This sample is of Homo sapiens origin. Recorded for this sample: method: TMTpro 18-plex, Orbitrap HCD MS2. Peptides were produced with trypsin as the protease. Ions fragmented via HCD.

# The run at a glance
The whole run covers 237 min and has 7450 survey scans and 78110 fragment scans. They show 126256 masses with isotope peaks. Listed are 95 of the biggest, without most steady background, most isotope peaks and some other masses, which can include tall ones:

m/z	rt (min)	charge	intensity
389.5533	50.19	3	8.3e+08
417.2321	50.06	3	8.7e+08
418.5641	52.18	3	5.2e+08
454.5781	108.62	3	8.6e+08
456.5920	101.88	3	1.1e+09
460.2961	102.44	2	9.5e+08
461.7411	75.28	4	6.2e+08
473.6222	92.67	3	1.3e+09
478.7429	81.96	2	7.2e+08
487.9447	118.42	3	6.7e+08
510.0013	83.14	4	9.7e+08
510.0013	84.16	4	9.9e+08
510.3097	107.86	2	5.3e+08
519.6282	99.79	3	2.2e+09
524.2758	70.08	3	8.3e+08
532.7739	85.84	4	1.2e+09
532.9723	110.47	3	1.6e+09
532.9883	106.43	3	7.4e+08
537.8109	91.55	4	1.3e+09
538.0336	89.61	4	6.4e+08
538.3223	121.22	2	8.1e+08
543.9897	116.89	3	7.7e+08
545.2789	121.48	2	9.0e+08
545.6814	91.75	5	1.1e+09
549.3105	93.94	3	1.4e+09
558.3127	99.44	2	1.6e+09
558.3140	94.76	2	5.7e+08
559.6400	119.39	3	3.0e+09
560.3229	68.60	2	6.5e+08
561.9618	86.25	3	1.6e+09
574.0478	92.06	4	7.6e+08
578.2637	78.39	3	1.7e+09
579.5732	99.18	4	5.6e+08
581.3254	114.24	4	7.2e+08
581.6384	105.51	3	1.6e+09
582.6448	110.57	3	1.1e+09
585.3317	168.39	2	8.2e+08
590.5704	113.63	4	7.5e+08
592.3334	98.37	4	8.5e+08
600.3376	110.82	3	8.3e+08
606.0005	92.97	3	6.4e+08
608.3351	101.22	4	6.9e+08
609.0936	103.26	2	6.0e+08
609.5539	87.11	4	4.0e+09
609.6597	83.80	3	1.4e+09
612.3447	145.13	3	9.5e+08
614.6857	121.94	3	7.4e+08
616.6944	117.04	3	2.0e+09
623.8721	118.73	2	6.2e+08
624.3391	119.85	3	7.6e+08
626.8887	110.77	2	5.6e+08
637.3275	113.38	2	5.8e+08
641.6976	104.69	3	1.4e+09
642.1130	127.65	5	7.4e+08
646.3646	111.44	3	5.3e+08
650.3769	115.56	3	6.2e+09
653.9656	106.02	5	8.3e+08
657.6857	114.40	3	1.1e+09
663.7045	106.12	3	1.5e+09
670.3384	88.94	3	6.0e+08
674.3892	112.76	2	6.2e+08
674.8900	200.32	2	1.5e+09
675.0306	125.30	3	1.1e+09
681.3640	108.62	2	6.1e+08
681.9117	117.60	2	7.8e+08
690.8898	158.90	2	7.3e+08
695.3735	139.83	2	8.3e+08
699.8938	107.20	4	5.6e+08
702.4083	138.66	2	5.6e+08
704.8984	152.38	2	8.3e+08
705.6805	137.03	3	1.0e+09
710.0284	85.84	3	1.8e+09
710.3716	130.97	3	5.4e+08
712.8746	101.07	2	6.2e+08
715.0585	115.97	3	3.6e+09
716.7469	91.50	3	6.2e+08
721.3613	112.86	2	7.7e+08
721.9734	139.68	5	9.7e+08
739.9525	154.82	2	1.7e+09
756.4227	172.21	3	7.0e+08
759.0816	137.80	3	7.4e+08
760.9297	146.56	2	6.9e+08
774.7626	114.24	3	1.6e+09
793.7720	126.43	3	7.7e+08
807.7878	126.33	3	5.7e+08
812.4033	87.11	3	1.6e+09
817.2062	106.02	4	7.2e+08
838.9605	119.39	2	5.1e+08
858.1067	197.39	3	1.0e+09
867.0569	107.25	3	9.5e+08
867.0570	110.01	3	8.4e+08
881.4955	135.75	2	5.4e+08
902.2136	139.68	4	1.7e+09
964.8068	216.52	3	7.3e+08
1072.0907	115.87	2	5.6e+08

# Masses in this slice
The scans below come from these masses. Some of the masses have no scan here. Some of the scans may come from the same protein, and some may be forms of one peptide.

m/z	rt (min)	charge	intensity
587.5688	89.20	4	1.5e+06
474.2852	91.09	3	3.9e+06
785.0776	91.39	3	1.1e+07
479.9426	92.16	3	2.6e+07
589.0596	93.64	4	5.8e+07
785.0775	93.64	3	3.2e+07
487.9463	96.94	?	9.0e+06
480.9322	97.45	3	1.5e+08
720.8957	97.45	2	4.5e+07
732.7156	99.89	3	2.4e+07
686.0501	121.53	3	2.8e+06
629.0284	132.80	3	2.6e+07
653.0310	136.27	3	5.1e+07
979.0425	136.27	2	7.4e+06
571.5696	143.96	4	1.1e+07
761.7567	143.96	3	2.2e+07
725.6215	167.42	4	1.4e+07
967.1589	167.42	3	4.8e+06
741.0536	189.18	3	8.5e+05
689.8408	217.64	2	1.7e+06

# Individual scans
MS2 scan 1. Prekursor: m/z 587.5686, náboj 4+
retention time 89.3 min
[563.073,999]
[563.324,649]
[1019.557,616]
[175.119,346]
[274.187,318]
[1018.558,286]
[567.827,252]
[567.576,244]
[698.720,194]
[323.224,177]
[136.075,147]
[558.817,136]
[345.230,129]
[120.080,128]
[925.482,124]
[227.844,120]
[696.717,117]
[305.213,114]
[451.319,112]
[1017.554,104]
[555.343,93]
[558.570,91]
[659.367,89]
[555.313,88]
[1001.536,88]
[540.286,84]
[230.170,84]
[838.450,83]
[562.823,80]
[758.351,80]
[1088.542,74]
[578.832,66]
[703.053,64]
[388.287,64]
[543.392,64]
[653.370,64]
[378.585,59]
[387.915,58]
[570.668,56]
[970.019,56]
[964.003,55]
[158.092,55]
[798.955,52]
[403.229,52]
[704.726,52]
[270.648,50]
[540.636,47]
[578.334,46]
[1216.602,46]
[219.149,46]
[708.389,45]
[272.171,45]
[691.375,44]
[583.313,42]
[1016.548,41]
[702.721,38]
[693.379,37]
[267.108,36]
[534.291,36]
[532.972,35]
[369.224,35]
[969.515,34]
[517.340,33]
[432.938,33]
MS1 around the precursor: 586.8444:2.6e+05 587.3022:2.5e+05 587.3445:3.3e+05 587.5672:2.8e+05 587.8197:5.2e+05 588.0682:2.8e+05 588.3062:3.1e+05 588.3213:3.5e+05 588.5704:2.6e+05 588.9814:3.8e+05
Suggested sequence: (tmtpro)-RAK(tmtpro)S(ph)QYSGQLHEVR
Assignment confidence: secure
Runners-up: nothing close
Source protein: Oxysterol-binding protein-related protein 10 (OSBPL10, Q9BXB5)
Marked peaks: 136.075 Imm-Y | 158.092 y1-NH3 | 175.119 y1 | 270.648 y4²⁺ | 274.187 y2 | 305.213 cleaved tag | 403.229 y3 | 517.340 b4-H3PO4²⁺ | 540.286 y4 | 563.073 parent-H3PO4⁴⁺ | 563.324 parent-H3PO4⁴⁺ iso1 | 583.313 parent-NH3⁴⁺ | 653.370 y5 | 798.955 b9-H3PO4²⁺ | 838.450 y7 | 925.482 y8 | 964.003 b11-H2O²⁺ | 1088.542 y9 | 1216.602 y10

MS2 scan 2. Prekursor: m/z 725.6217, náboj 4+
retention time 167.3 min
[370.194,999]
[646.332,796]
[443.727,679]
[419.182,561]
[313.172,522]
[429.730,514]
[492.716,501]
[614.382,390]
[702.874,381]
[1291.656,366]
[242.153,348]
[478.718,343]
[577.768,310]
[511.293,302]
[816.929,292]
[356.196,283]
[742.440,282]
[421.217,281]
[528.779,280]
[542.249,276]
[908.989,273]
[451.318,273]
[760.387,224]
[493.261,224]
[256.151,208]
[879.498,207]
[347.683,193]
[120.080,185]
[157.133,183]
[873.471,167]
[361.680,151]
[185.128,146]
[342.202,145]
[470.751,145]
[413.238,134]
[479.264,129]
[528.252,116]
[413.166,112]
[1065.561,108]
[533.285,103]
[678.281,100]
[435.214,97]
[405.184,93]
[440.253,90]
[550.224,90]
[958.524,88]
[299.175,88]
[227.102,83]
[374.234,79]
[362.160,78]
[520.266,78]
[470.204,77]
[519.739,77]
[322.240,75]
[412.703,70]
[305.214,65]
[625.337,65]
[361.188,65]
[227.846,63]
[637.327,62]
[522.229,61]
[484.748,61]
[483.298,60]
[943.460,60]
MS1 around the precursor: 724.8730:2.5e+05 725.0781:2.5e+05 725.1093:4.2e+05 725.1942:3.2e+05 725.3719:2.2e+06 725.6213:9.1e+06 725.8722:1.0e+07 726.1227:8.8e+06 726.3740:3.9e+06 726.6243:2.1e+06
Suggested sequence: (tmtpro)-S(ph)HNNFVAILDLPEGEHQYK(tmtpro)
Assignment confidence: secure
Runners-up: nothing close
Source protein: 5'-AMP-activated protein kinase subunit beta-1 (PRKAB1, Q9Y478)
Marked peaks: 120.080 Imm-F | 157.133 int(AI-CO) | 185.128 int(AI) | 227.102 int(PE) | 256.151 b2-H3PO4²⁺ | 305.214 cleaved tag | 313.172 b3-H3PO4²⁺ | 342.202 int(ILD) | 361.188 int(NFV) | 362.160 b3²⁺ | 370.194 b4-H3PO4²⁺ | 413.166 int(PEGE) | 413.238 int(AILD) | 419.182 b4²⁺ | 440.253 y4²⁺ | 443.727 b5-H3PO4²⁺ | 451.318 y1 | 492.716 b5²⁺ | 493.261 b6-H3PO4²⁺ | 511.293 b2-H3PO4 | 528.779 b7-H3PO4²⁺ | 533.285 y6²⁺ | 542.249 b6²⁺ | 550.224 int(PEGEH) | 577.768 b7²⁺ | 614.382 y2 | 625.337 b3-H3PO4 | 637.327 y8-H2O²⁺ | 646.332 y8²⁺ | 678.281 int(PEGEHQ) | 702.874 y9²⁺ | 742.440 y3 | 760.387 y10²⁺ | 816.929 y11²⁺ | 873.471 y12²⁺ | 879.498 y4 | 908.989 y13²⁺ | 958.524 y14²⁺ | 1065.561 y6 | 1291.656 y8

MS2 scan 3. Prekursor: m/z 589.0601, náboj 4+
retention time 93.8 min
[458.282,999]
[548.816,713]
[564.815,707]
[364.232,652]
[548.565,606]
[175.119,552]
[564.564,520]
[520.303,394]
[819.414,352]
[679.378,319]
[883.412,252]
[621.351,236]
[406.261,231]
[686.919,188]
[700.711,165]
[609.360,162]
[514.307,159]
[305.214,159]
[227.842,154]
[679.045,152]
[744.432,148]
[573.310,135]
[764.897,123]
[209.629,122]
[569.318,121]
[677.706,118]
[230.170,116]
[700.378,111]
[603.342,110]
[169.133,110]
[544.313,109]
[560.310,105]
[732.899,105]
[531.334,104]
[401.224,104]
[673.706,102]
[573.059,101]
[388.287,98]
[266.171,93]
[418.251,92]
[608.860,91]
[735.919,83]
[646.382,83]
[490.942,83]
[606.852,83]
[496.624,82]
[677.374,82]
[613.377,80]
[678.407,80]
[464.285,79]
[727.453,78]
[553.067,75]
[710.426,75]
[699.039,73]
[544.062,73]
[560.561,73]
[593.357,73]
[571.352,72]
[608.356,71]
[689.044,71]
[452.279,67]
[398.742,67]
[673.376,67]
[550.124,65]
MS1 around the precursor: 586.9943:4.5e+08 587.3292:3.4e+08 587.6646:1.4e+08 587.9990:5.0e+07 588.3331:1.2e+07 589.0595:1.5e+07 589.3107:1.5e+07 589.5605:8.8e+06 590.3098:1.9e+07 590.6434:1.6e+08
Suggested sequence: (tmtpro)-TNTM(ox)N(deam)GS(ph)K(tmtpro)SPVISRR
Assignment confidence: favoured
Runners-up: nothing close
Source protein: Protein enabled homolog (ENAH, Q8N8S7), if the peptide is right
Marked peaks: 175.119 y1 | 209.629 y3²⁺ | 266.171 y4²⁺ | 305.214 cleaved tag | 364.232 y6²⁺ | 398.742 y7-H2O²⁺ | 401.224 y3-NH3 | 406.261 b1 | 418.251 y3 | 490.942 y10³⁺ | 514.307 y4-NH3 | 520.303 b2 | 531.334 y4 | 564.564 parent-H3PO4⁴⁺ | 564.815 parent-H3PO4⁴⁺ iso1 | 573.059 parent-CH4SO⁴⁺ | 573.310 parent-CH4SO⁴⁺ iso1 | 593.357 a3 | 603.342 b3-H2O | 613.377 y5-NH3 | 621.351 b3 | 686.919 y10-H3PO4²⁺ | 710.426 y6-NH3 | 727.453 y6 | 744.432 y11-H3PO4²⁺ | 764.897 b9-H3PO4²⁺ | 819.414 b5-CH4SO | 883.412 b5

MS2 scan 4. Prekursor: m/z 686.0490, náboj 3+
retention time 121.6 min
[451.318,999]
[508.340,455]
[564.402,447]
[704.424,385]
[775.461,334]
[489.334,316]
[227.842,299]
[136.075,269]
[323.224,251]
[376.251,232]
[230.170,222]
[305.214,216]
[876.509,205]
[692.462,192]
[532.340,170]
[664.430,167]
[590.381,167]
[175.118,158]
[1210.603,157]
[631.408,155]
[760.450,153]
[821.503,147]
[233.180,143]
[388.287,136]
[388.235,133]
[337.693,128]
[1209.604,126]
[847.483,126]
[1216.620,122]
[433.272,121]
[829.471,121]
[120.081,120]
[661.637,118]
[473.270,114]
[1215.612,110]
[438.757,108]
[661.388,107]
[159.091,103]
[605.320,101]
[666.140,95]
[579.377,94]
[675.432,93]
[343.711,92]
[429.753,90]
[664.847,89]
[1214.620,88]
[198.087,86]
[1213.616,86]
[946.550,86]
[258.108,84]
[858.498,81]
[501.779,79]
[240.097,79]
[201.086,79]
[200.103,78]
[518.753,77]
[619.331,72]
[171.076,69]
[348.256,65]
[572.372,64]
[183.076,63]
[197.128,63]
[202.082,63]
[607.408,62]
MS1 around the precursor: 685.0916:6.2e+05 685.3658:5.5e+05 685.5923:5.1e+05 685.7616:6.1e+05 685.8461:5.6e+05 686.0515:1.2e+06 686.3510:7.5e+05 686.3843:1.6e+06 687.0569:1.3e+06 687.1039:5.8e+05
Suggested sequence: (tmtpro)-QVVESVGNQM(ox)GVGK(tmtpro)
Assignment confidence: secure
Runners-up: nothing close
Source protein: Serine/threonine-protein kinase RIO2 (RIOK2, Q9BVS4)
Marked peaks: 305.214 cleaved tag | 433.272 b1 | 451.318 y1 | 508.340 y2 | 532.340 b2 | 590.381 y3-NH3 | 607.408 y3 | 631.408 b3 | 664.430 y4 | 760.450 b4 | 829.471 b5-H2O | 847.483 b5 | 946.550 b6

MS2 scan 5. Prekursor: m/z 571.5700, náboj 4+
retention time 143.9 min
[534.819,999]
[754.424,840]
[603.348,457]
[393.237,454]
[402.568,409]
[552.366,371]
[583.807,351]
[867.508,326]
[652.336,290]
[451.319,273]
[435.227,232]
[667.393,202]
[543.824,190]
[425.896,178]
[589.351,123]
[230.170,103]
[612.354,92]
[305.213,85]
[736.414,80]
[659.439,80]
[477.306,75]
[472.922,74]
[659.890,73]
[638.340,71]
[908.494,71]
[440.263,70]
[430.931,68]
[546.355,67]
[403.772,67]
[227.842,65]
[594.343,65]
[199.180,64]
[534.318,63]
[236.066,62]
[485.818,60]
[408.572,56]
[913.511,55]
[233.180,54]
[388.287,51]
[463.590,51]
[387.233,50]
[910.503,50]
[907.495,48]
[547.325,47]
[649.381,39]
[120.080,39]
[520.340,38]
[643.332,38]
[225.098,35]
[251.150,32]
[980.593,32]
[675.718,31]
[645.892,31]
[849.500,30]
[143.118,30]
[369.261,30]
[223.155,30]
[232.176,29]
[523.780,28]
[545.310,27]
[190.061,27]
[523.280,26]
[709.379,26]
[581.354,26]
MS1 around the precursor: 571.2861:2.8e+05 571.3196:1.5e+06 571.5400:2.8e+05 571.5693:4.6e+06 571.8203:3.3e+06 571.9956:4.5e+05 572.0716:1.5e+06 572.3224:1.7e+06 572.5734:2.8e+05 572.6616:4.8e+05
Suggested sequence: (tmtpro)-K(tmtpro)S(ph)FDHLISDTK(tmtpro)
Assignment confidence: secure
Runners-up: nothing close
Source protein: Neurofibromin (NF1, P21359)
Marked peaks: 120.080 Imm-F | 223.155 int(HL-CO) | 251.150 int(HL) | 305.213 cleaved tag | 369.261 b1²⁺ | 403.772 b2-H3PO4²⁺ | 435.227 b5³⁺ | 451.319 y1 | 472.922 b6³⁺ | 477.306 b3-H3PO4²⁺ | 534.819 b4-H3PO4²⁺ | 552.366 y2 | 583.807 b4²⁺ | 603.348 b5-H3PO4²⁺ | 643.332 b5-H2O²⁺ | 649.381 y3-H2O | 652.336 b5²⁺ | 659.890 b6-H3PO4²⁺ | 667.393 y3 | 736.414 y4-H2O | 754.424 y4 | 849.500 y5-H2O | 867.508 y5 | 980.593 y6

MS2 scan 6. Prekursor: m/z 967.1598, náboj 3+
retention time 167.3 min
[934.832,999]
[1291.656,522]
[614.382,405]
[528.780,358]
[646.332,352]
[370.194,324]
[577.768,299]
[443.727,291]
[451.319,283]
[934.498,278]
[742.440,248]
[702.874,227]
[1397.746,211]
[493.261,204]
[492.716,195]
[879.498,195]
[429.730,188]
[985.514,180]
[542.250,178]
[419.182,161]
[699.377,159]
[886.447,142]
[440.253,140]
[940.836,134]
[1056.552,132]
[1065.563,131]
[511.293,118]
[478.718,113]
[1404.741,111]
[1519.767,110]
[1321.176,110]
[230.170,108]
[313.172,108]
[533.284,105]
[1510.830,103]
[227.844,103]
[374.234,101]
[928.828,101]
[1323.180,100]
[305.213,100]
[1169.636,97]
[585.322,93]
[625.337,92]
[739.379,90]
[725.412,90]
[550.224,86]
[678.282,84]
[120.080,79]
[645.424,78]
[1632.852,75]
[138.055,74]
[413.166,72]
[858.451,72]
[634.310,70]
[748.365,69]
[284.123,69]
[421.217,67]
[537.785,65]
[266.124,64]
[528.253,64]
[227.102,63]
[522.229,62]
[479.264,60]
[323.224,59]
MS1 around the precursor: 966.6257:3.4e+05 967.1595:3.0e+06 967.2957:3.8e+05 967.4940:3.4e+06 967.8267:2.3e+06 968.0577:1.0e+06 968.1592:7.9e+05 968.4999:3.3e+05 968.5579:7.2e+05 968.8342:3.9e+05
The same neutral mass as scan 2, in a different charge state and at about the same time. Shared peaks include that scan's y3, y4, y4²⁺, y6, y6²⁺, y8, y8²⁺ and y9²⁺.
Suggested sequence: (tmtpro)-S(ph)HNNFVAILDLPEGEHQYK(tmtpro)
Assignment confidence: secure
Runners-up: nothing close
Source protein: 5'-AMP-activated protein kinase subunit beta-1 (PRKAB1, Q9Y478)
Marked peaks: 120.080 Imm-F | 227.102 int(PE) | 266.124 int(HQ) | 284.123 int(PEG) | 305.213 cleaved tag | 313.172 b3-H3PO4²⁺ | 370.194 b4-H3PO4²⁺ | 413.166 int(PEGE) | 419.182 b4²⁺ | 440.253 y4²⁺ | 443.727 b5-H3PO4²⁺ | 451.319 y1 | 492.716 b5²⁺ | 493.261 b6-H3PO4²⁺ | 511.293 b2-H3PO4 | 528.780 b7-H3PO4²⁺ | 533.284 y6²⁺ | 542.250 b6²⁺ | 550.224 int(PEGEH) | 577.768 b7²⁺ | 585.322 b8-H3PO4²⁺ | 614.382 y2 | 625.337 b3-H3PO4 | 634.310 b8²⁺ | 646.332 y8²⁺ | 678.282 int(PEGEHQ) | 699.377 b10-H3PO4²⁺ | 702.874 y9²⁺ | 725.412 y3-NH3 | 739.379 b4-H3PO4 | 742.440 y3 | 748.365 b10²⁺ | 879.498 y4 | 886.447 b5-H3PO4 | 934.498 parent-H3PO4³⁺ | 985.514 b6-H3PO4 | 1056.552 b7-H3PO4 | 1065.563 y6 | 1169.636 b8-H3PO4 | 1291.656 y8 | 1397.746 b10-H3PO4 | 1404.741 y9 | 1510.830 b11-H3PO4 | 1519.767 y10 | 1632.852 y11

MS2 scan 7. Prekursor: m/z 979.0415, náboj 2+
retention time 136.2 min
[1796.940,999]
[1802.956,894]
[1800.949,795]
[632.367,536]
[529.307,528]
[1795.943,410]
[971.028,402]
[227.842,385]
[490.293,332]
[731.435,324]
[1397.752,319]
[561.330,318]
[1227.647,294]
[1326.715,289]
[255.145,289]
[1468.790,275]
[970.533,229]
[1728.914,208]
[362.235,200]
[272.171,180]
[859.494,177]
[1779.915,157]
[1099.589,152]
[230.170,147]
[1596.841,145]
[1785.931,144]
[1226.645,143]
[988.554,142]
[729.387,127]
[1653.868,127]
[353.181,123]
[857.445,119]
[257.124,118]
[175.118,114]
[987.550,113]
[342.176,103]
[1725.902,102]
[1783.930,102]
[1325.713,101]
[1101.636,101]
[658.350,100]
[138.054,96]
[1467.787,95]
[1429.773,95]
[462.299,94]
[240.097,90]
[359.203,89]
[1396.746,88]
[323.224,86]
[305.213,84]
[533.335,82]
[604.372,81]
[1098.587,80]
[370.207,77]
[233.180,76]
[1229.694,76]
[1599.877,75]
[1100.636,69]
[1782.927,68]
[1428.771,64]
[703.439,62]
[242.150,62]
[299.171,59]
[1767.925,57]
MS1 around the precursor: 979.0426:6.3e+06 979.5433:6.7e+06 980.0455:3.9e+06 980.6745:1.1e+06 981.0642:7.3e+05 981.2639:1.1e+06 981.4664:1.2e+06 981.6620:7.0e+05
Suggested sequence: (tmtpro)-GQAAVQQLQAEGLSPR
Assignment confidence: secure
Runners-up: nothing close
Source protein: Carbonyl reductase [NADPH] 1 (CBR1, P16152) (or a close relative)
Marked peaks: 175.118 y1 | 242.150 int(AAV) | 255.145 y2-NH3 | 272.171 y2 | 299.171 int(AVQ) | 305.213 cleaved tag | 342.176 y3-NH3 | 359.203 y3 | 362.235 b1 | 370.207 int(QQL) | 462.299 a2 | 490.293 b2 | 529.307 y5 | 533.335 a3 | 561.330 b3 | 604.372 a4 | 632.367 b4 | 658.350 y6 | 703.439 a5 | 729.387 y7 | 731.435 b5 | 857.445 y8 | 859.494 b6 | 970.533 y9 | 987.550 b7 | 1098.587 y10 | 1100.636 b8 | 1226.645 y11 | 1325.713 y12 | 1396.746 y13 | 1428.771 b11 | 1429.773 b11 iso1 | 1467.787 y14

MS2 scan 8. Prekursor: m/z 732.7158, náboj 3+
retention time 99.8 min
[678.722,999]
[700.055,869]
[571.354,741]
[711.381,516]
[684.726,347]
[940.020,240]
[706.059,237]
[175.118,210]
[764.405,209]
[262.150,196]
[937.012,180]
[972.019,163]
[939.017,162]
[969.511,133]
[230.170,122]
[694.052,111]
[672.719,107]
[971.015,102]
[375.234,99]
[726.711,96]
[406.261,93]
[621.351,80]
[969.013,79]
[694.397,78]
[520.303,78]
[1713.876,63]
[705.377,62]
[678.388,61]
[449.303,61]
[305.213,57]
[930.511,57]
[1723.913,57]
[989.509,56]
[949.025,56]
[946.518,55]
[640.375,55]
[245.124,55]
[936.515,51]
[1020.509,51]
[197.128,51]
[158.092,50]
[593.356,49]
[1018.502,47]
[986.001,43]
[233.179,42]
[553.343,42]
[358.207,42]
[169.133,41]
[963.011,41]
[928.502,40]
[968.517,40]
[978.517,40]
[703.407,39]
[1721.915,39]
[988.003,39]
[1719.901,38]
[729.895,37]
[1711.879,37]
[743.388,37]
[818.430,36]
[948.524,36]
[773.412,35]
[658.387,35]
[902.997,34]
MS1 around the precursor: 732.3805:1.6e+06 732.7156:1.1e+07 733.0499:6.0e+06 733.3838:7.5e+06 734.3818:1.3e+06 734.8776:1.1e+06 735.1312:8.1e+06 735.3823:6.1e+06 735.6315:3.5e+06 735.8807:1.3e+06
Suggested sequence: (tmtpro)-TNTM(ox)NGSK(tmtpro)S(ph)PVISR
Assignment confidence: probable
Runners-up: nothing close
Source protein: Protein enabled homolog (ENAH, Q8N8S7)
Marked peaks: 158.092 y1-NH3 | 175.118 y1 | 245.124 y2-NH3 | 262.150 y2 | 305.213 cleaved tag | 358.207 y3-NH3 | 375.234 y3 | 406.261 b1 | 520.303 b2 | 553.343 y5-H2O | 571.354 y5 | 593.356 a3 | 621.351 b3 | 640.375 y6-H3PO4 | 700.055 parent-H3PO4³⁺ | 711.381 parent-CH4SO³⁺ | 726.711 parent-H2O³⁺ | 729.895 b8²⁺ | 764.405 b9-H3PO4²⁺ | 818.430 b5-CH4SO | 1723.913 b11-H3PO4

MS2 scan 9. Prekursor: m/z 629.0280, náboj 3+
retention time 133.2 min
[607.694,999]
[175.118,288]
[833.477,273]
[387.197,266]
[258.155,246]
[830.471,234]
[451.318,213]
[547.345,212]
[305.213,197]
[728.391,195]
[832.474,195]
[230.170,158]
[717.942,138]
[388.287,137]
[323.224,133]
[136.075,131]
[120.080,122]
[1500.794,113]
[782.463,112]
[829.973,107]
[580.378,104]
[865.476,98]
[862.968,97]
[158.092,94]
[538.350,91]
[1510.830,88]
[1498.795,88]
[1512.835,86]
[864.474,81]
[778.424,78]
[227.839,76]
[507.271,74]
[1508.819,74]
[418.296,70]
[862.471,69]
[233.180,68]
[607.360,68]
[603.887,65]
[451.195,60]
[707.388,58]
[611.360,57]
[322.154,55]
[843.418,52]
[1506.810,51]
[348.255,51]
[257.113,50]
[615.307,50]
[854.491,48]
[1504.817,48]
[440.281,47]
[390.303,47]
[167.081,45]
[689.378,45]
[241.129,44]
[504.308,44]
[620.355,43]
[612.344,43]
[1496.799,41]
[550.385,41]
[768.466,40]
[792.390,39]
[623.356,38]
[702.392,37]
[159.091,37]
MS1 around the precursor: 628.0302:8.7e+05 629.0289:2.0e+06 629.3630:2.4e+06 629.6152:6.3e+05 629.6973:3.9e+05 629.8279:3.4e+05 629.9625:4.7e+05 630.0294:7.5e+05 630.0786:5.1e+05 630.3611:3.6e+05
Suggested sequence: (tmtpro)-LK(tmtpro)QDILDEM(ox)R
Assignment confidence: secure
Runners-up: nothing close
Source protein: Protein enabled homolog (ENAH, Q8N8S7)
Marked peaks: 158.092 y1-NH3 | 175.118 y1 | 258.155 y2-CH4SO | 305.213 cleaved tag | 322.154 y2 | 387.197 y3-CH4SO | 390.303 a1 | 418.296 b1 | 451.195 y3 | 547.345 b4²⁺ | 603.887 b5²⁺ | 607.694 parent-CH4SO³⁺ | 615.307 y5-CH4SO | 623.356 parent-NH3³⁺ | 717.942 b7²⁺ | 728.391 y6-CH4SO | 782.463 b8²⁺ | 792.390 y6 | 843.418 y7-CH4SO

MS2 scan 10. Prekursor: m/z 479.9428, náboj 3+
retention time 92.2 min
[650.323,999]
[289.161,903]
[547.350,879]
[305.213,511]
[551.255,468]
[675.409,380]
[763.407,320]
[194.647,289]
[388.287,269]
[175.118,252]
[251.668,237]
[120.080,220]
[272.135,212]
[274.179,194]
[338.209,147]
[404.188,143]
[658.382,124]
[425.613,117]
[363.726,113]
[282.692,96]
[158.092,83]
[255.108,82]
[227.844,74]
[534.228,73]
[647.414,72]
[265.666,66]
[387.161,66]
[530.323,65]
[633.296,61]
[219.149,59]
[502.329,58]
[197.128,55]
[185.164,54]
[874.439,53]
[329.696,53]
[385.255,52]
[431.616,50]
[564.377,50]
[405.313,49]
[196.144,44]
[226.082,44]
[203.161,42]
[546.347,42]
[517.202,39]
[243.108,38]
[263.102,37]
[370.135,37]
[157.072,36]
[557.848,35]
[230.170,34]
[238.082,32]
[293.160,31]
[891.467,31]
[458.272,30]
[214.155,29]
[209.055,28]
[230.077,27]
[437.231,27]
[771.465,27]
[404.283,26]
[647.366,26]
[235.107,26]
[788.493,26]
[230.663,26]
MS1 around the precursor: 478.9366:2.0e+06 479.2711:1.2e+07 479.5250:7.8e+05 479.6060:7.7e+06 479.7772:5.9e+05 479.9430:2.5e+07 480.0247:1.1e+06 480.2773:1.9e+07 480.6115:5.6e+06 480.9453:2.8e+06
Suggested sequence: K(tmtpro)NQIVFDNR
Assignment confidence: uncertain
Runners-up: (tmtpro)-KNQIVFDNR, uncertain
The fragments leave the site open.
Source protein: Protein enabled homolog (ENAH, Q8N8S7)
Marked peaks, taking the likeliest candidate: 120.080 Imm-F | 158.092 y1-NH3 | 175.118 y1 | 230.077 int(DN) | 235.107 int(FD-CO) | 243.108 int(NQ) | 263.102 int(FD) | 265.666 b2-NH3²⁺ | 272.135 y2-NH3 | 274.179 b2²⁺ | 289.161 y2 | 305.213 cleaved tag | 329.696 b3-NH3²⁺ | 338.209 b3²⁺ | 387.161 y3-NH3 | 404.188 y3 | 405.313 a1 | 437.231 y7-H2O²⁺ | 530.323 b2-NH3 | 534.228 y4-NH3 | 547.350 b2 | 551.255 y4 | 633.296 y5-NH3 | 647.414 a3 | 650.323 y5 | 658.382 b3-NH3 | 675.409 b3 | 763.407 y6 | 771.465 b4-NH3 | 788.493 b4 | 874.439 y7-NH3 | 891.467 y7

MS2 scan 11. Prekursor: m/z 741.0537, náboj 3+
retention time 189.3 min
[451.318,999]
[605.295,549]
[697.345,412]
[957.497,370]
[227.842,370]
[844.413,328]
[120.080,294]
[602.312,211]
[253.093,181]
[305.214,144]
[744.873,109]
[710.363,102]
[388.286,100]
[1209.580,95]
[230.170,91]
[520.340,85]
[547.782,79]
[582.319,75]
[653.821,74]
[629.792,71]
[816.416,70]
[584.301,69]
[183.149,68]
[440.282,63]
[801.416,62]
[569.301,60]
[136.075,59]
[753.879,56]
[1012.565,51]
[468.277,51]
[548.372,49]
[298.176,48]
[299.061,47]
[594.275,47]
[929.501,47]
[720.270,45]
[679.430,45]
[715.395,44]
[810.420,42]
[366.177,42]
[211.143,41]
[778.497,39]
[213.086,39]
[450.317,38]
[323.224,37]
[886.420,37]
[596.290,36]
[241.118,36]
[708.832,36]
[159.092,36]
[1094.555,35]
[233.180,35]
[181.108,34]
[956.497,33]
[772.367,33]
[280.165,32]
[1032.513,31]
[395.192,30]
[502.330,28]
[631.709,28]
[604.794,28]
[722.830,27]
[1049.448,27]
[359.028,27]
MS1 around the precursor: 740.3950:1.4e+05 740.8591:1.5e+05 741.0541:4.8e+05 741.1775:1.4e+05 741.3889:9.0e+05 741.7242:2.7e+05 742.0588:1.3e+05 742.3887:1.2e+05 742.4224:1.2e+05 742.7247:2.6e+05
Suggested sequence: (tmtpro)-YNDFLHDPLSLC(triox)K(tmtpro)
Assignment confidence: probable
Runners-up: nothing close
Source protein: Putative phospholipase B-like 2 (PLBD2, Q8NHP8)
Marked peaks: 120.080 Imm-F | 136.075 Imm-Y | 183.149 int(PL-CO) | 211.143 int(PL) | 213.086 int(DP) | 253.093 int(HD) | 280.165 int(PLS-H2O) | 298.176 int(PLS) | 305.214 cleaved tag | 366.177 int(LHD) | 440.282 a1 | 451.318 y1 | 468.277 b1 | 547.782 b6²⁺ | 582.319 b2 | 584.301 y2-H2O | 596.290 b7-H2O²⁺ | 602.312 y2 | 605.295 b7²⁺ | 653.821 b8²⁺ | 697.345 b3 | 710.363 b9²⁺ | 715.395 y3 | 744.873 b10-H2O²⁺ | 753.879 b10²⁺ | 801.416 b11-H2O²⁺ | 810.420 b11²⁺ | 816.416 a4 | 844.413 b4 | 929.501 a5 | 957.497 b5 | 1012.565 y6 | 1094.555 b6 | 1209.580 b7

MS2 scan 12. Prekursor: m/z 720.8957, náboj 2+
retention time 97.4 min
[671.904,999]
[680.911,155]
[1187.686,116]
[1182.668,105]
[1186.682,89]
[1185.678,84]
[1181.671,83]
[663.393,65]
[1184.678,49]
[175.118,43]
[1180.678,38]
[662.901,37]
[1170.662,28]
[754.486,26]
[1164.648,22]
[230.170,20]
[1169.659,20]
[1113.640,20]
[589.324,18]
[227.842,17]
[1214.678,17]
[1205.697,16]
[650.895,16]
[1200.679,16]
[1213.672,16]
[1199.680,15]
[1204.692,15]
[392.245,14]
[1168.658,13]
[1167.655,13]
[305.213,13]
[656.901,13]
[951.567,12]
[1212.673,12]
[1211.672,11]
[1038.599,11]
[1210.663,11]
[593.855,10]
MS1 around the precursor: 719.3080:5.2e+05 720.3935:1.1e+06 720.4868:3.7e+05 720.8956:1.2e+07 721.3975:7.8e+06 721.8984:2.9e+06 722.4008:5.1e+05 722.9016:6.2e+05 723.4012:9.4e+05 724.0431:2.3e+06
Suggested sequence: (tmtpro)-SAGS(ph)FK(tmtpro)R
Assignment confidence: probable
Runners-up: nothing close
Source protein: Neurofibromin (NF1, P21359)
Marked peaks: 175.118 y1 | 305.213 cleaved tag | 392.245 b1 | 589.324 b4-H3PO4 | 671.904 parent-H3PO4²⁺ | 754.486 y3 | 951.567 y6-H3PO4

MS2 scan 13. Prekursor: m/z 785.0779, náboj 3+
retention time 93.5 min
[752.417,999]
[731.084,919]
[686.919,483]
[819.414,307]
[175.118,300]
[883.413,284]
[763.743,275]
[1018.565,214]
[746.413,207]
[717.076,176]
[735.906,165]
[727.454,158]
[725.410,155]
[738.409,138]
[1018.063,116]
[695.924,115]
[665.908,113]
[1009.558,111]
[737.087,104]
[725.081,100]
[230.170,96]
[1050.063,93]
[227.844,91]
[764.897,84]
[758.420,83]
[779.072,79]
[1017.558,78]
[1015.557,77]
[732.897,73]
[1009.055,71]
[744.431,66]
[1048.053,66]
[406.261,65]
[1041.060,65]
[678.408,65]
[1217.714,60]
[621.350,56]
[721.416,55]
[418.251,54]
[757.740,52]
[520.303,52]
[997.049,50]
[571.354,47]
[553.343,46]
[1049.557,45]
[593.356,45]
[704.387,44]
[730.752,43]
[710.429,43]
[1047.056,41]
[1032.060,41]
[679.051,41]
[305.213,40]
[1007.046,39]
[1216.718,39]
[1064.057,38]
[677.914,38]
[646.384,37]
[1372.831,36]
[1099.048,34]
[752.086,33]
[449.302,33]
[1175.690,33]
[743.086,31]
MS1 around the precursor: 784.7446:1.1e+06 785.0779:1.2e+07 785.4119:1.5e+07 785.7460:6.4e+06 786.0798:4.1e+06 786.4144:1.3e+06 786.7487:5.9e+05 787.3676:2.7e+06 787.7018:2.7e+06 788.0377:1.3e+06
Against scan 8, the neutral mass is about 157.09 Da heavier. The peaks in common include scan 8's b1, b2, b3 and y1.
Suggested sequence: (tmtpro)-TNTM(ox)N(deam)GSK(tmtpro)S(ph)PVISRR
Assignment confidence: uncertain
Runners-up: nothing close
Source protein: Protein enabled homolog (ENAH, Q8N8S7), if the peptide is right
Marked peaks: 175.118 y1 | 305.213 cleaved tag | 406.261 b1 | 418.251 y3 | 520.303 b2 | 553.343 int(PVISR) | 593.356 a3 | 621.350 b3 | 686.919 y10-H3PO4²⁺ | 704.387 b4-CH4SO | 710.429 y6-NH3 | 727.454 y6 | 735.906 y10²⁺ | 744.431 y11-H3PO4²⁺ | 752.417 parent-H3PO4³⁺ | 763.743 parent-CH4SO³⁺ | 764.897 b9-H3PO4²⁺ | 779.072 parent-H2O³⁺ | 819.414 b5-CH4SO | 883.413 b5 | 1041.060 b14-H3PO4²⁺ | 1372.831 y10-H3PO4

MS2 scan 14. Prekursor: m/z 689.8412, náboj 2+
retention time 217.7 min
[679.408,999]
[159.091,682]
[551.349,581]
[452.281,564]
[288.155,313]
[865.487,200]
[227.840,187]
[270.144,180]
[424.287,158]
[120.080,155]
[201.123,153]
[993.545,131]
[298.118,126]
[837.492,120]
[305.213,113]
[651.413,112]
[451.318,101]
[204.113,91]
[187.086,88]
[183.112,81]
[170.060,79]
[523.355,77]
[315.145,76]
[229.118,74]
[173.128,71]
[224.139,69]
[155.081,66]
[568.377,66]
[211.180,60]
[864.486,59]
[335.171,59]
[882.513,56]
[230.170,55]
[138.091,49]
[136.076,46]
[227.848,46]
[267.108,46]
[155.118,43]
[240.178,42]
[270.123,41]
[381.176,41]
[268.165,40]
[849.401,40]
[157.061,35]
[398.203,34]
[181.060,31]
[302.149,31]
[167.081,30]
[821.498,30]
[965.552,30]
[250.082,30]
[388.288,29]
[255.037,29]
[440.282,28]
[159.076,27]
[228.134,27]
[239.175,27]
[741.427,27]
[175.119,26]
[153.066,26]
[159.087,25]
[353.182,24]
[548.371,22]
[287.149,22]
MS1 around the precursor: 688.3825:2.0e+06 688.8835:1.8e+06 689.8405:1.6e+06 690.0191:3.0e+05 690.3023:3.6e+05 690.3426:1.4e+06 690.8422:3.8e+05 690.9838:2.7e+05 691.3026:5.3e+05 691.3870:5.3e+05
Suggested sequence: (tmtpro)-FVQWQSS(ph)I
Assignment confidence: favoured
Runners-up: (tmtpro)-FVQWQS(ph)SI, outside chance
The fragments leave the site open.
Source protein: Protein tweety homolog 1 (TTYH1, Q9H313)
Marked peaks, taking the likeliest candidate: 120.080 Imm-F | 159.091 Imm-W | 201.123 y2-H3PO4 | 228.134 int(VQ) | 255.037 int(SS(ph)) | 287.149 int(QW-CO) | 288.155 y3-H3PO4 | 305.213 cleaved tag | 315.145 int(QW) | 424.287 a1 | 452.281 b1 | 523.355 a2 | 551.349 b2 | 651.413 a3 | 679.408 b3 | 837.492 a4 | 865.487 b4 | 965.552 a5 | 993.545 b5

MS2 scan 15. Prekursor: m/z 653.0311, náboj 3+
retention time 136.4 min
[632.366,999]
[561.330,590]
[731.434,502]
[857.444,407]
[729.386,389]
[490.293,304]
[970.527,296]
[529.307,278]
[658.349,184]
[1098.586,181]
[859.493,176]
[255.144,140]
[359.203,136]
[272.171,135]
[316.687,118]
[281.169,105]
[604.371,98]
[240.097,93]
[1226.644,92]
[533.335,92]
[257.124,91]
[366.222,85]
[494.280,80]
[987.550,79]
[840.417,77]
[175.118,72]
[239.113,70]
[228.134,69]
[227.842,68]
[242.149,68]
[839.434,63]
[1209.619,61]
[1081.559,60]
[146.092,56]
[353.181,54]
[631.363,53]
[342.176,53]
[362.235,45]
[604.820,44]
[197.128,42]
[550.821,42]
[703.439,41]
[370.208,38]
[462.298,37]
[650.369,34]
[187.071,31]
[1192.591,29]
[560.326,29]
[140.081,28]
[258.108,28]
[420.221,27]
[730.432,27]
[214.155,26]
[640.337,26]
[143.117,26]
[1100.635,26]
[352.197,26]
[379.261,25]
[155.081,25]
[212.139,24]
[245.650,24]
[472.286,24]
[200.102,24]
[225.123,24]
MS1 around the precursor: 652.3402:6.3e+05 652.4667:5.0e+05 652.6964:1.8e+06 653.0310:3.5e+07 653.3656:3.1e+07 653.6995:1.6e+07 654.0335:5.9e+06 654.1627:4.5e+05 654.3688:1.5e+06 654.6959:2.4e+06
The same neutral mass as scan 7, at another charge and at about the same time. Recurring here: that scan's y3, y5, y6, y7, y8, y9, y10 and y11.
Suggested sequence: (tmtpro)-GQAAVQQLQAEGLSPR
Assignment confidence: secure
Runners-up: nothing close
Source protein: Carbonyl reductase [NADPH] 1 (CBR1, P16152) (or a close relative)
Marked peaks: 175.118 y1 | 187.071 int(EG) | 200.102 int(QA) | 214.155 int(QL-CO) | 228.134 y4-NH3²⁺ | 240.097 int(AEG-H2O) | 242.149 int(QL) | 255.144 y2-NH3 | 257.124 int(QQ) | 258.108 int(AEG) | 272.171 y2 | 342.176 y3-NH3 | 359.203 y3 | 362.235 b1 | 370.208 int(QQL) | 420.221 y8-H2O²⁺ | 462.298 a2 | 472.286 y4 | 490.293 b2 | 529.307 y5 | 533.335 a3 | 561.330 b3 | 604.371 a4 | 604.820 y11-H2O²⁺ | 632.366 b4 | 640.337 y6-H2O | 658.349 y6 | 703.439 a5 | 729.386 y7 | 731.434 b5 | 839.434 y8-H2O | 840.417 y8-NH3 | 857.444 y8 | 859.493 b6 | 970.527 y9 | 987.550 b7 | 1081.559 y10-NH3 | 1098.586 y10 | 1100.635 b8 | 1209.619 y11-NH3 | 1226.644 y11

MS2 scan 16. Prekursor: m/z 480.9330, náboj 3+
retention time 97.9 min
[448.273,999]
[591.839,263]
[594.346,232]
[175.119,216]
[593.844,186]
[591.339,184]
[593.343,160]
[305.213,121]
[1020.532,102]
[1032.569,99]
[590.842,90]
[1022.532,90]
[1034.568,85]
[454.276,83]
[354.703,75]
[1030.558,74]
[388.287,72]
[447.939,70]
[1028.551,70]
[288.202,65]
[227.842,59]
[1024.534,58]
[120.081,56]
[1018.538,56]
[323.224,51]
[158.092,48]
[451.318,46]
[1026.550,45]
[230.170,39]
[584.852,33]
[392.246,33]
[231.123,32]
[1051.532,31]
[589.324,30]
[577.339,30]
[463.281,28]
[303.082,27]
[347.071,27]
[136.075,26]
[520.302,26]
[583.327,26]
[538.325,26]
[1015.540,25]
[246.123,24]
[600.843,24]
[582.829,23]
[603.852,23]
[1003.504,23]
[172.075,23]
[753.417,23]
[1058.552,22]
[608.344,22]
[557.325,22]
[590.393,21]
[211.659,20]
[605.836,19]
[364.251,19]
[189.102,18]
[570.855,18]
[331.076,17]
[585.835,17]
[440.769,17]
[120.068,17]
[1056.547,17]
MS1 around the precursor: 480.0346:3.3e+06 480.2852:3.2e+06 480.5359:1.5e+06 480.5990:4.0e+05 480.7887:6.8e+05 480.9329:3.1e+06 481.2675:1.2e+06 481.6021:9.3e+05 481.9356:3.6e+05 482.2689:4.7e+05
Suggested sequence: (tmtpro)-SAGS(ph)FK(tmtpro)R
Assignment confidence: secure
Runners-up: nothing close
Source protein: Neurofibromin (NF1, P21359)
Marked peaks: 120.081 Imm-F | 158.092 y1-NH3 | 175.119 y1 | 305.213 cleaved tag | 364.251 a1 | 392.246 b1 | 440.769 y5-H3PO4²⁺ | 448.273 parent-H3PO4³⁺ | 463.281 b2 | 520.302 b3 | 584.852 b6-H3PO4²⁺ | 589.324 b4-H3PO4 | 590.393 y2-NH3

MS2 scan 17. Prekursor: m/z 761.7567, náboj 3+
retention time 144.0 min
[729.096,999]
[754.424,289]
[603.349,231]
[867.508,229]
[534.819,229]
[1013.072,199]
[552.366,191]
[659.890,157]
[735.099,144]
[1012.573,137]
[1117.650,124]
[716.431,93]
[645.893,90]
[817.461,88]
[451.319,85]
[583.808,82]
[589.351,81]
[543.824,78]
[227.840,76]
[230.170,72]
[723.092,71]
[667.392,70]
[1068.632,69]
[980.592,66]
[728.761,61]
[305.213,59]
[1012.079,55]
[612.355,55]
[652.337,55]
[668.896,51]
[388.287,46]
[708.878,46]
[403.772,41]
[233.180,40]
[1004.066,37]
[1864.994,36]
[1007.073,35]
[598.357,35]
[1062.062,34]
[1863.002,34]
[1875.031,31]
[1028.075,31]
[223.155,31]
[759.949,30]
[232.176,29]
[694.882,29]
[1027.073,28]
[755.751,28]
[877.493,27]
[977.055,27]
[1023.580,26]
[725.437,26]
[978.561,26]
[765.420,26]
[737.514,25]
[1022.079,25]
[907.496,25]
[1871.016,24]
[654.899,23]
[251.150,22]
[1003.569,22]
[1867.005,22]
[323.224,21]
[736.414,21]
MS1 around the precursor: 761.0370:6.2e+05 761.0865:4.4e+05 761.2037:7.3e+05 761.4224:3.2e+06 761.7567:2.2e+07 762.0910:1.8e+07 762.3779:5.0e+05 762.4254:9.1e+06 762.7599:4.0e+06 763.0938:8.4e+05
Same neutral mass as scan 5, in a different charge state and at about the same time. Recurring here: scan 5's b4²⁺, b5²⁺, y1, y2, y3, y4, y5 and y6.
Suggested sequence: (tmtpro)-K(tmtpro)S(ph)FDHLISDTK(tmtpro)
Assignment confidence: secure
Runners-up: nothing close
Source protein: Neurofibromin (NF1, P21359)
Marked peaks: 223.155 int(HL-CO) | 251.150 int(HL) | 305.213 cleaved tag | 403.772 b2-H3PO4²⁺ | 451.319 y1 | 534.819 b4-H3PO4²⁺ | 552.366 y2 | 583.808 b4²⁺ | 603.349 b5-H3PO4²⁺ | 652.337 b5²⁺ | 659.890 b6-H3PO4²⁺ | 667.392 y3 | 708.878 b6²⁺ | 716.431 b7-H3PO4²⁺ | 729.096 parent-H3PO4³⁺ | 736.414 y4-H2O | 737.514 b1 | 754.424 y4 | 755.751 parent-H2O³⁺ | 759.949 b8-H3PO4²⁺ | 765.420 b7²⁺ | 817.461 b9-H3PO4²⁺ | 867.508 y5 | 980.592 y6 | 1023.580 a3 | 1068.632 b4-H3PO4 | 1117.650 y7

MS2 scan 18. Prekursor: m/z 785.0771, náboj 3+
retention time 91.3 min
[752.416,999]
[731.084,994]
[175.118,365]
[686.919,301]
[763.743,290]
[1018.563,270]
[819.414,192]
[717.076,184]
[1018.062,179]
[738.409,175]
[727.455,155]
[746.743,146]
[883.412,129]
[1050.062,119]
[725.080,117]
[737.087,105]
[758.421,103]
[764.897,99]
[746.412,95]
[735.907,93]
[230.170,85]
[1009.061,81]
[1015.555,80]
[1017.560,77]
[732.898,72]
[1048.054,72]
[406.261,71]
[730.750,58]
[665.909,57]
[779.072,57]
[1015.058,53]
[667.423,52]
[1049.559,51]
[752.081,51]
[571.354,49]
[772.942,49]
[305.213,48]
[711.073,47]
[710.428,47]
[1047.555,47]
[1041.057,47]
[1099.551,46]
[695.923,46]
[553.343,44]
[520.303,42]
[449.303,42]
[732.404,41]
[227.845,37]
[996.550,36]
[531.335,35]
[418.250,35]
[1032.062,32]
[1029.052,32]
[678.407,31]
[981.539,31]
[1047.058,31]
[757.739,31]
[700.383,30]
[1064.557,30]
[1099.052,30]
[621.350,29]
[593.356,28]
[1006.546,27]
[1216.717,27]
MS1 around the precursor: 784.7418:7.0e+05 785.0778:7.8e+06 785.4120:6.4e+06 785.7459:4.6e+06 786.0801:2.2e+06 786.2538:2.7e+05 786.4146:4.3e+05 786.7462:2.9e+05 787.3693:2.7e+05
Compared with scan 8, the neutral mass is about 157.08 Da heavier. Shared peaks include that scan's b1, b2, b3 and y1.
Suggested sequence: (tmtpro)-TNTM(ox)N(deam)GS(ph)K(tmtpro)SPVISRR
Assignment confidence: favoured
Runners-up: nothing close
Source protein: Protein enabled homolog (ENAH, Q8N8S7), if the peptide is right
Marked peaks: 175.118 y1 | 305.213 cleaved tag | 406.261 b1 | 418.250 y3 | 520.303 b2 | 531.335 y4 | 553.343 int(PVISR) | 593.356 a3 | 621.350 b3 | 686.919 y10-H3PO4²⁺ | 710.428 y6-NH3 | 727.455 y6 | 735.907 y10²⁺ | 752.416 parent-H3PO4³⁺ | 763.743 parent-CH4SO³⁺ | 764.897 b9-H3PO4²⁺ | 779.072 parent-H2O³⁺ | 819.414 b5-CH4SO | 883.412 b5 | 1041.057 b14-H3PO4²⁺

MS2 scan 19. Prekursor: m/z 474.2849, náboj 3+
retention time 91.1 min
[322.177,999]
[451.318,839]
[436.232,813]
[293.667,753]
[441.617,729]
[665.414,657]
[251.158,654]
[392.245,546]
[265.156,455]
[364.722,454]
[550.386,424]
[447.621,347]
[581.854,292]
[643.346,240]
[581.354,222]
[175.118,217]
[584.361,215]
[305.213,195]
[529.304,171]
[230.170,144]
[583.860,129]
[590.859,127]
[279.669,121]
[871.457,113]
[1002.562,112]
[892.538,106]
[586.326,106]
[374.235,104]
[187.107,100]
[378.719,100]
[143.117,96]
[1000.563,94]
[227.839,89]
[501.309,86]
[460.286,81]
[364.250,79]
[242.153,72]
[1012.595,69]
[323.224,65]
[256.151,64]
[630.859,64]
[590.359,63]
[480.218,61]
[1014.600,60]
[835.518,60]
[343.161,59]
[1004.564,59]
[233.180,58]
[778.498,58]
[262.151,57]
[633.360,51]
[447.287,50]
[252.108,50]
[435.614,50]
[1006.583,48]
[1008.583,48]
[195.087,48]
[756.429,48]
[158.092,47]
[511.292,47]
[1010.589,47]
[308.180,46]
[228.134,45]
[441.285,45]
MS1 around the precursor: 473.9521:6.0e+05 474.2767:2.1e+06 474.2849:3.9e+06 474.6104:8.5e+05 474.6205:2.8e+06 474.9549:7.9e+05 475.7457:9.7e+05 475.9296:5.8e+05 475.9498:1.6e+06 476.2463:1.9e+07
Suggested sequence: (tmtpro)-SHGGIDVK(tmtpro)
Assignment confidence: secure
Runners-up: nothing close
Source protein: Putative phospholipase B-like 2 (PLBD2, Q8NHP8)
Marked peaks: 195.087 int(HG) | 228.134 int(GGI) | 252.108 int(HGG) | 256.151 b2-H2O²⁺ | 265.156 b2²⁺ | 293.667 b3²⁺ | 305.213 cleaved tag | 322.177 b4²⁺ | 343.161 int(GGID) | 364.250 a1 | 378.719 b5²⁺ | 392.245 b1 | 436.232 b6²⁺ | 451.318 y1 | 501.309 a2 | 511.292 b2-H2O | 529.304 b2 | 550.386 y2 | 586.326 b3 | 643.346 b4 | 665.414 y3 | 756.429 b5 | 778.498 y4 | 835.518 y5 | 871.457 b6 | 892.538 y6

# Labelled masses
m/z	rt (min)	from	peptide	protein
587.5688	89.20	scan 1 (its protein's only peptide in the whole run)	(tmtpro)-RAK(tmtpro)S(ph)QYSGQLHEVR	OSBPL10 (rests on one peptide)
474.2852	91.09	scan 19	(tmtpro)-SHGGIDVK(tmtpro)	PLBD2
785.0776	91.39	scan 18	(tmtpro)-TNTM(ox)N(deam)GS(ph)K(tmtpro)SPVISRR (uncertain)	ENAH, if the peptide is right
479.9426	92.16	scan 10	K(tmtpro)NQIVFDNR (site uncertain)	ENAH
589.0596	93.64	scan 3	(tmtpro)-TNTM(ox)N(deam)GS(ph)K(tmtpro)SPVISRR (uncertain)	ENAH, if the peptide is right
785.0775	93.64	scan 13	(tmtpro)-TNTM(ox)N(deam)GSK(tmtpro)S(ph)PVISRR (uncertain)	ENAH, if the peptide is right
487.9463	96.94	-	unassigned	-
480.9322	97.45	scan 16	(tmtpro)-SAGS(ph)FK(tmtpro)R	NF1
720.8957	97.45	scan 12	(tmtpro)-SAGS(ph)FK(tmtpro)R	NF1
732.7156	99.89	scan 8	(tmtpro)-TNTM(ox)NGSK(tmtpro)S(ph)PVISR	ENAH
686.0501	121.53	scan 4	(tmtpro)-QVVESVGNQM(ox)GVGK(tmtpro)	RIOK2
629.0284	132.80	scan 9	(tmtpro)-LK(tmtpro)QDILDEM(ox)R	ENAH
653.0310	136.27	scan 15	(tmtpro)-GQAAVQQLQAEGLSPR	CBR1 (or a close relative)
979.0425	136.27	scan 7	(tmtpro)-GQAAVQQLQAEGLSPR	CBR1 (or a close relative)
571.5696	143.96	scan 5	(tmtpro)-K(tmtpro)S(ph)FDHLISDTK(tmtpro)	NF1
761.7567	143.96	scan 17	(tmtpro)-K(tmtpro)S(ph)FDHLISDTK(tmtpro)	NF1
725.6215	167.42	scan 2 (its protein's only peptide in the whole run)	(tmtpro)-S(ph)HNNFVAILDLPEGEHQYK(tmtpro)	PRKAB1 (rests on one peptide)
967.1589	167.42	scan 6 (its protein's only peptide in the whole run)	(tmtpro)-S(ph)HNNFVAILDLPEGEHQYK(tmtpro)	PRKAB1 (rests on one peptide)
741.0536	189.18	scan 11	(tmtpro)-YNDFLHDPLSLC(triox)K(tmtpro)	PLBD2
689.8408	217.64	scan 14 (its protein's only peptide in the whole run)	(tmtpro)-FVQWQSS(ph)I (site uncertain)	TTYH1 (rests on one peptide)

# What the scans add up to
- Scans 5, 12, 16 and 17: 2 peptides of Neurofibromin (NF1, P21359). These scans cover residues 2542-2552 and 2826-2832 of its 2839 residues.
- Scans 8, 9 and 10: 3 peptides of Protein enabled homolog (ENAH, Q8N8S7). These scans cover residues 500-513, 519-527 and 558-567 of its 591 residues. Scans 3, 13 and 18 may belong here too.
- Scans 11 and 19: 2 peptides of Putative phospholipase B-like 2 (PLBD2, Q8NHP8). These scans cover residues 481-493 and 527-534 of its 589 residues.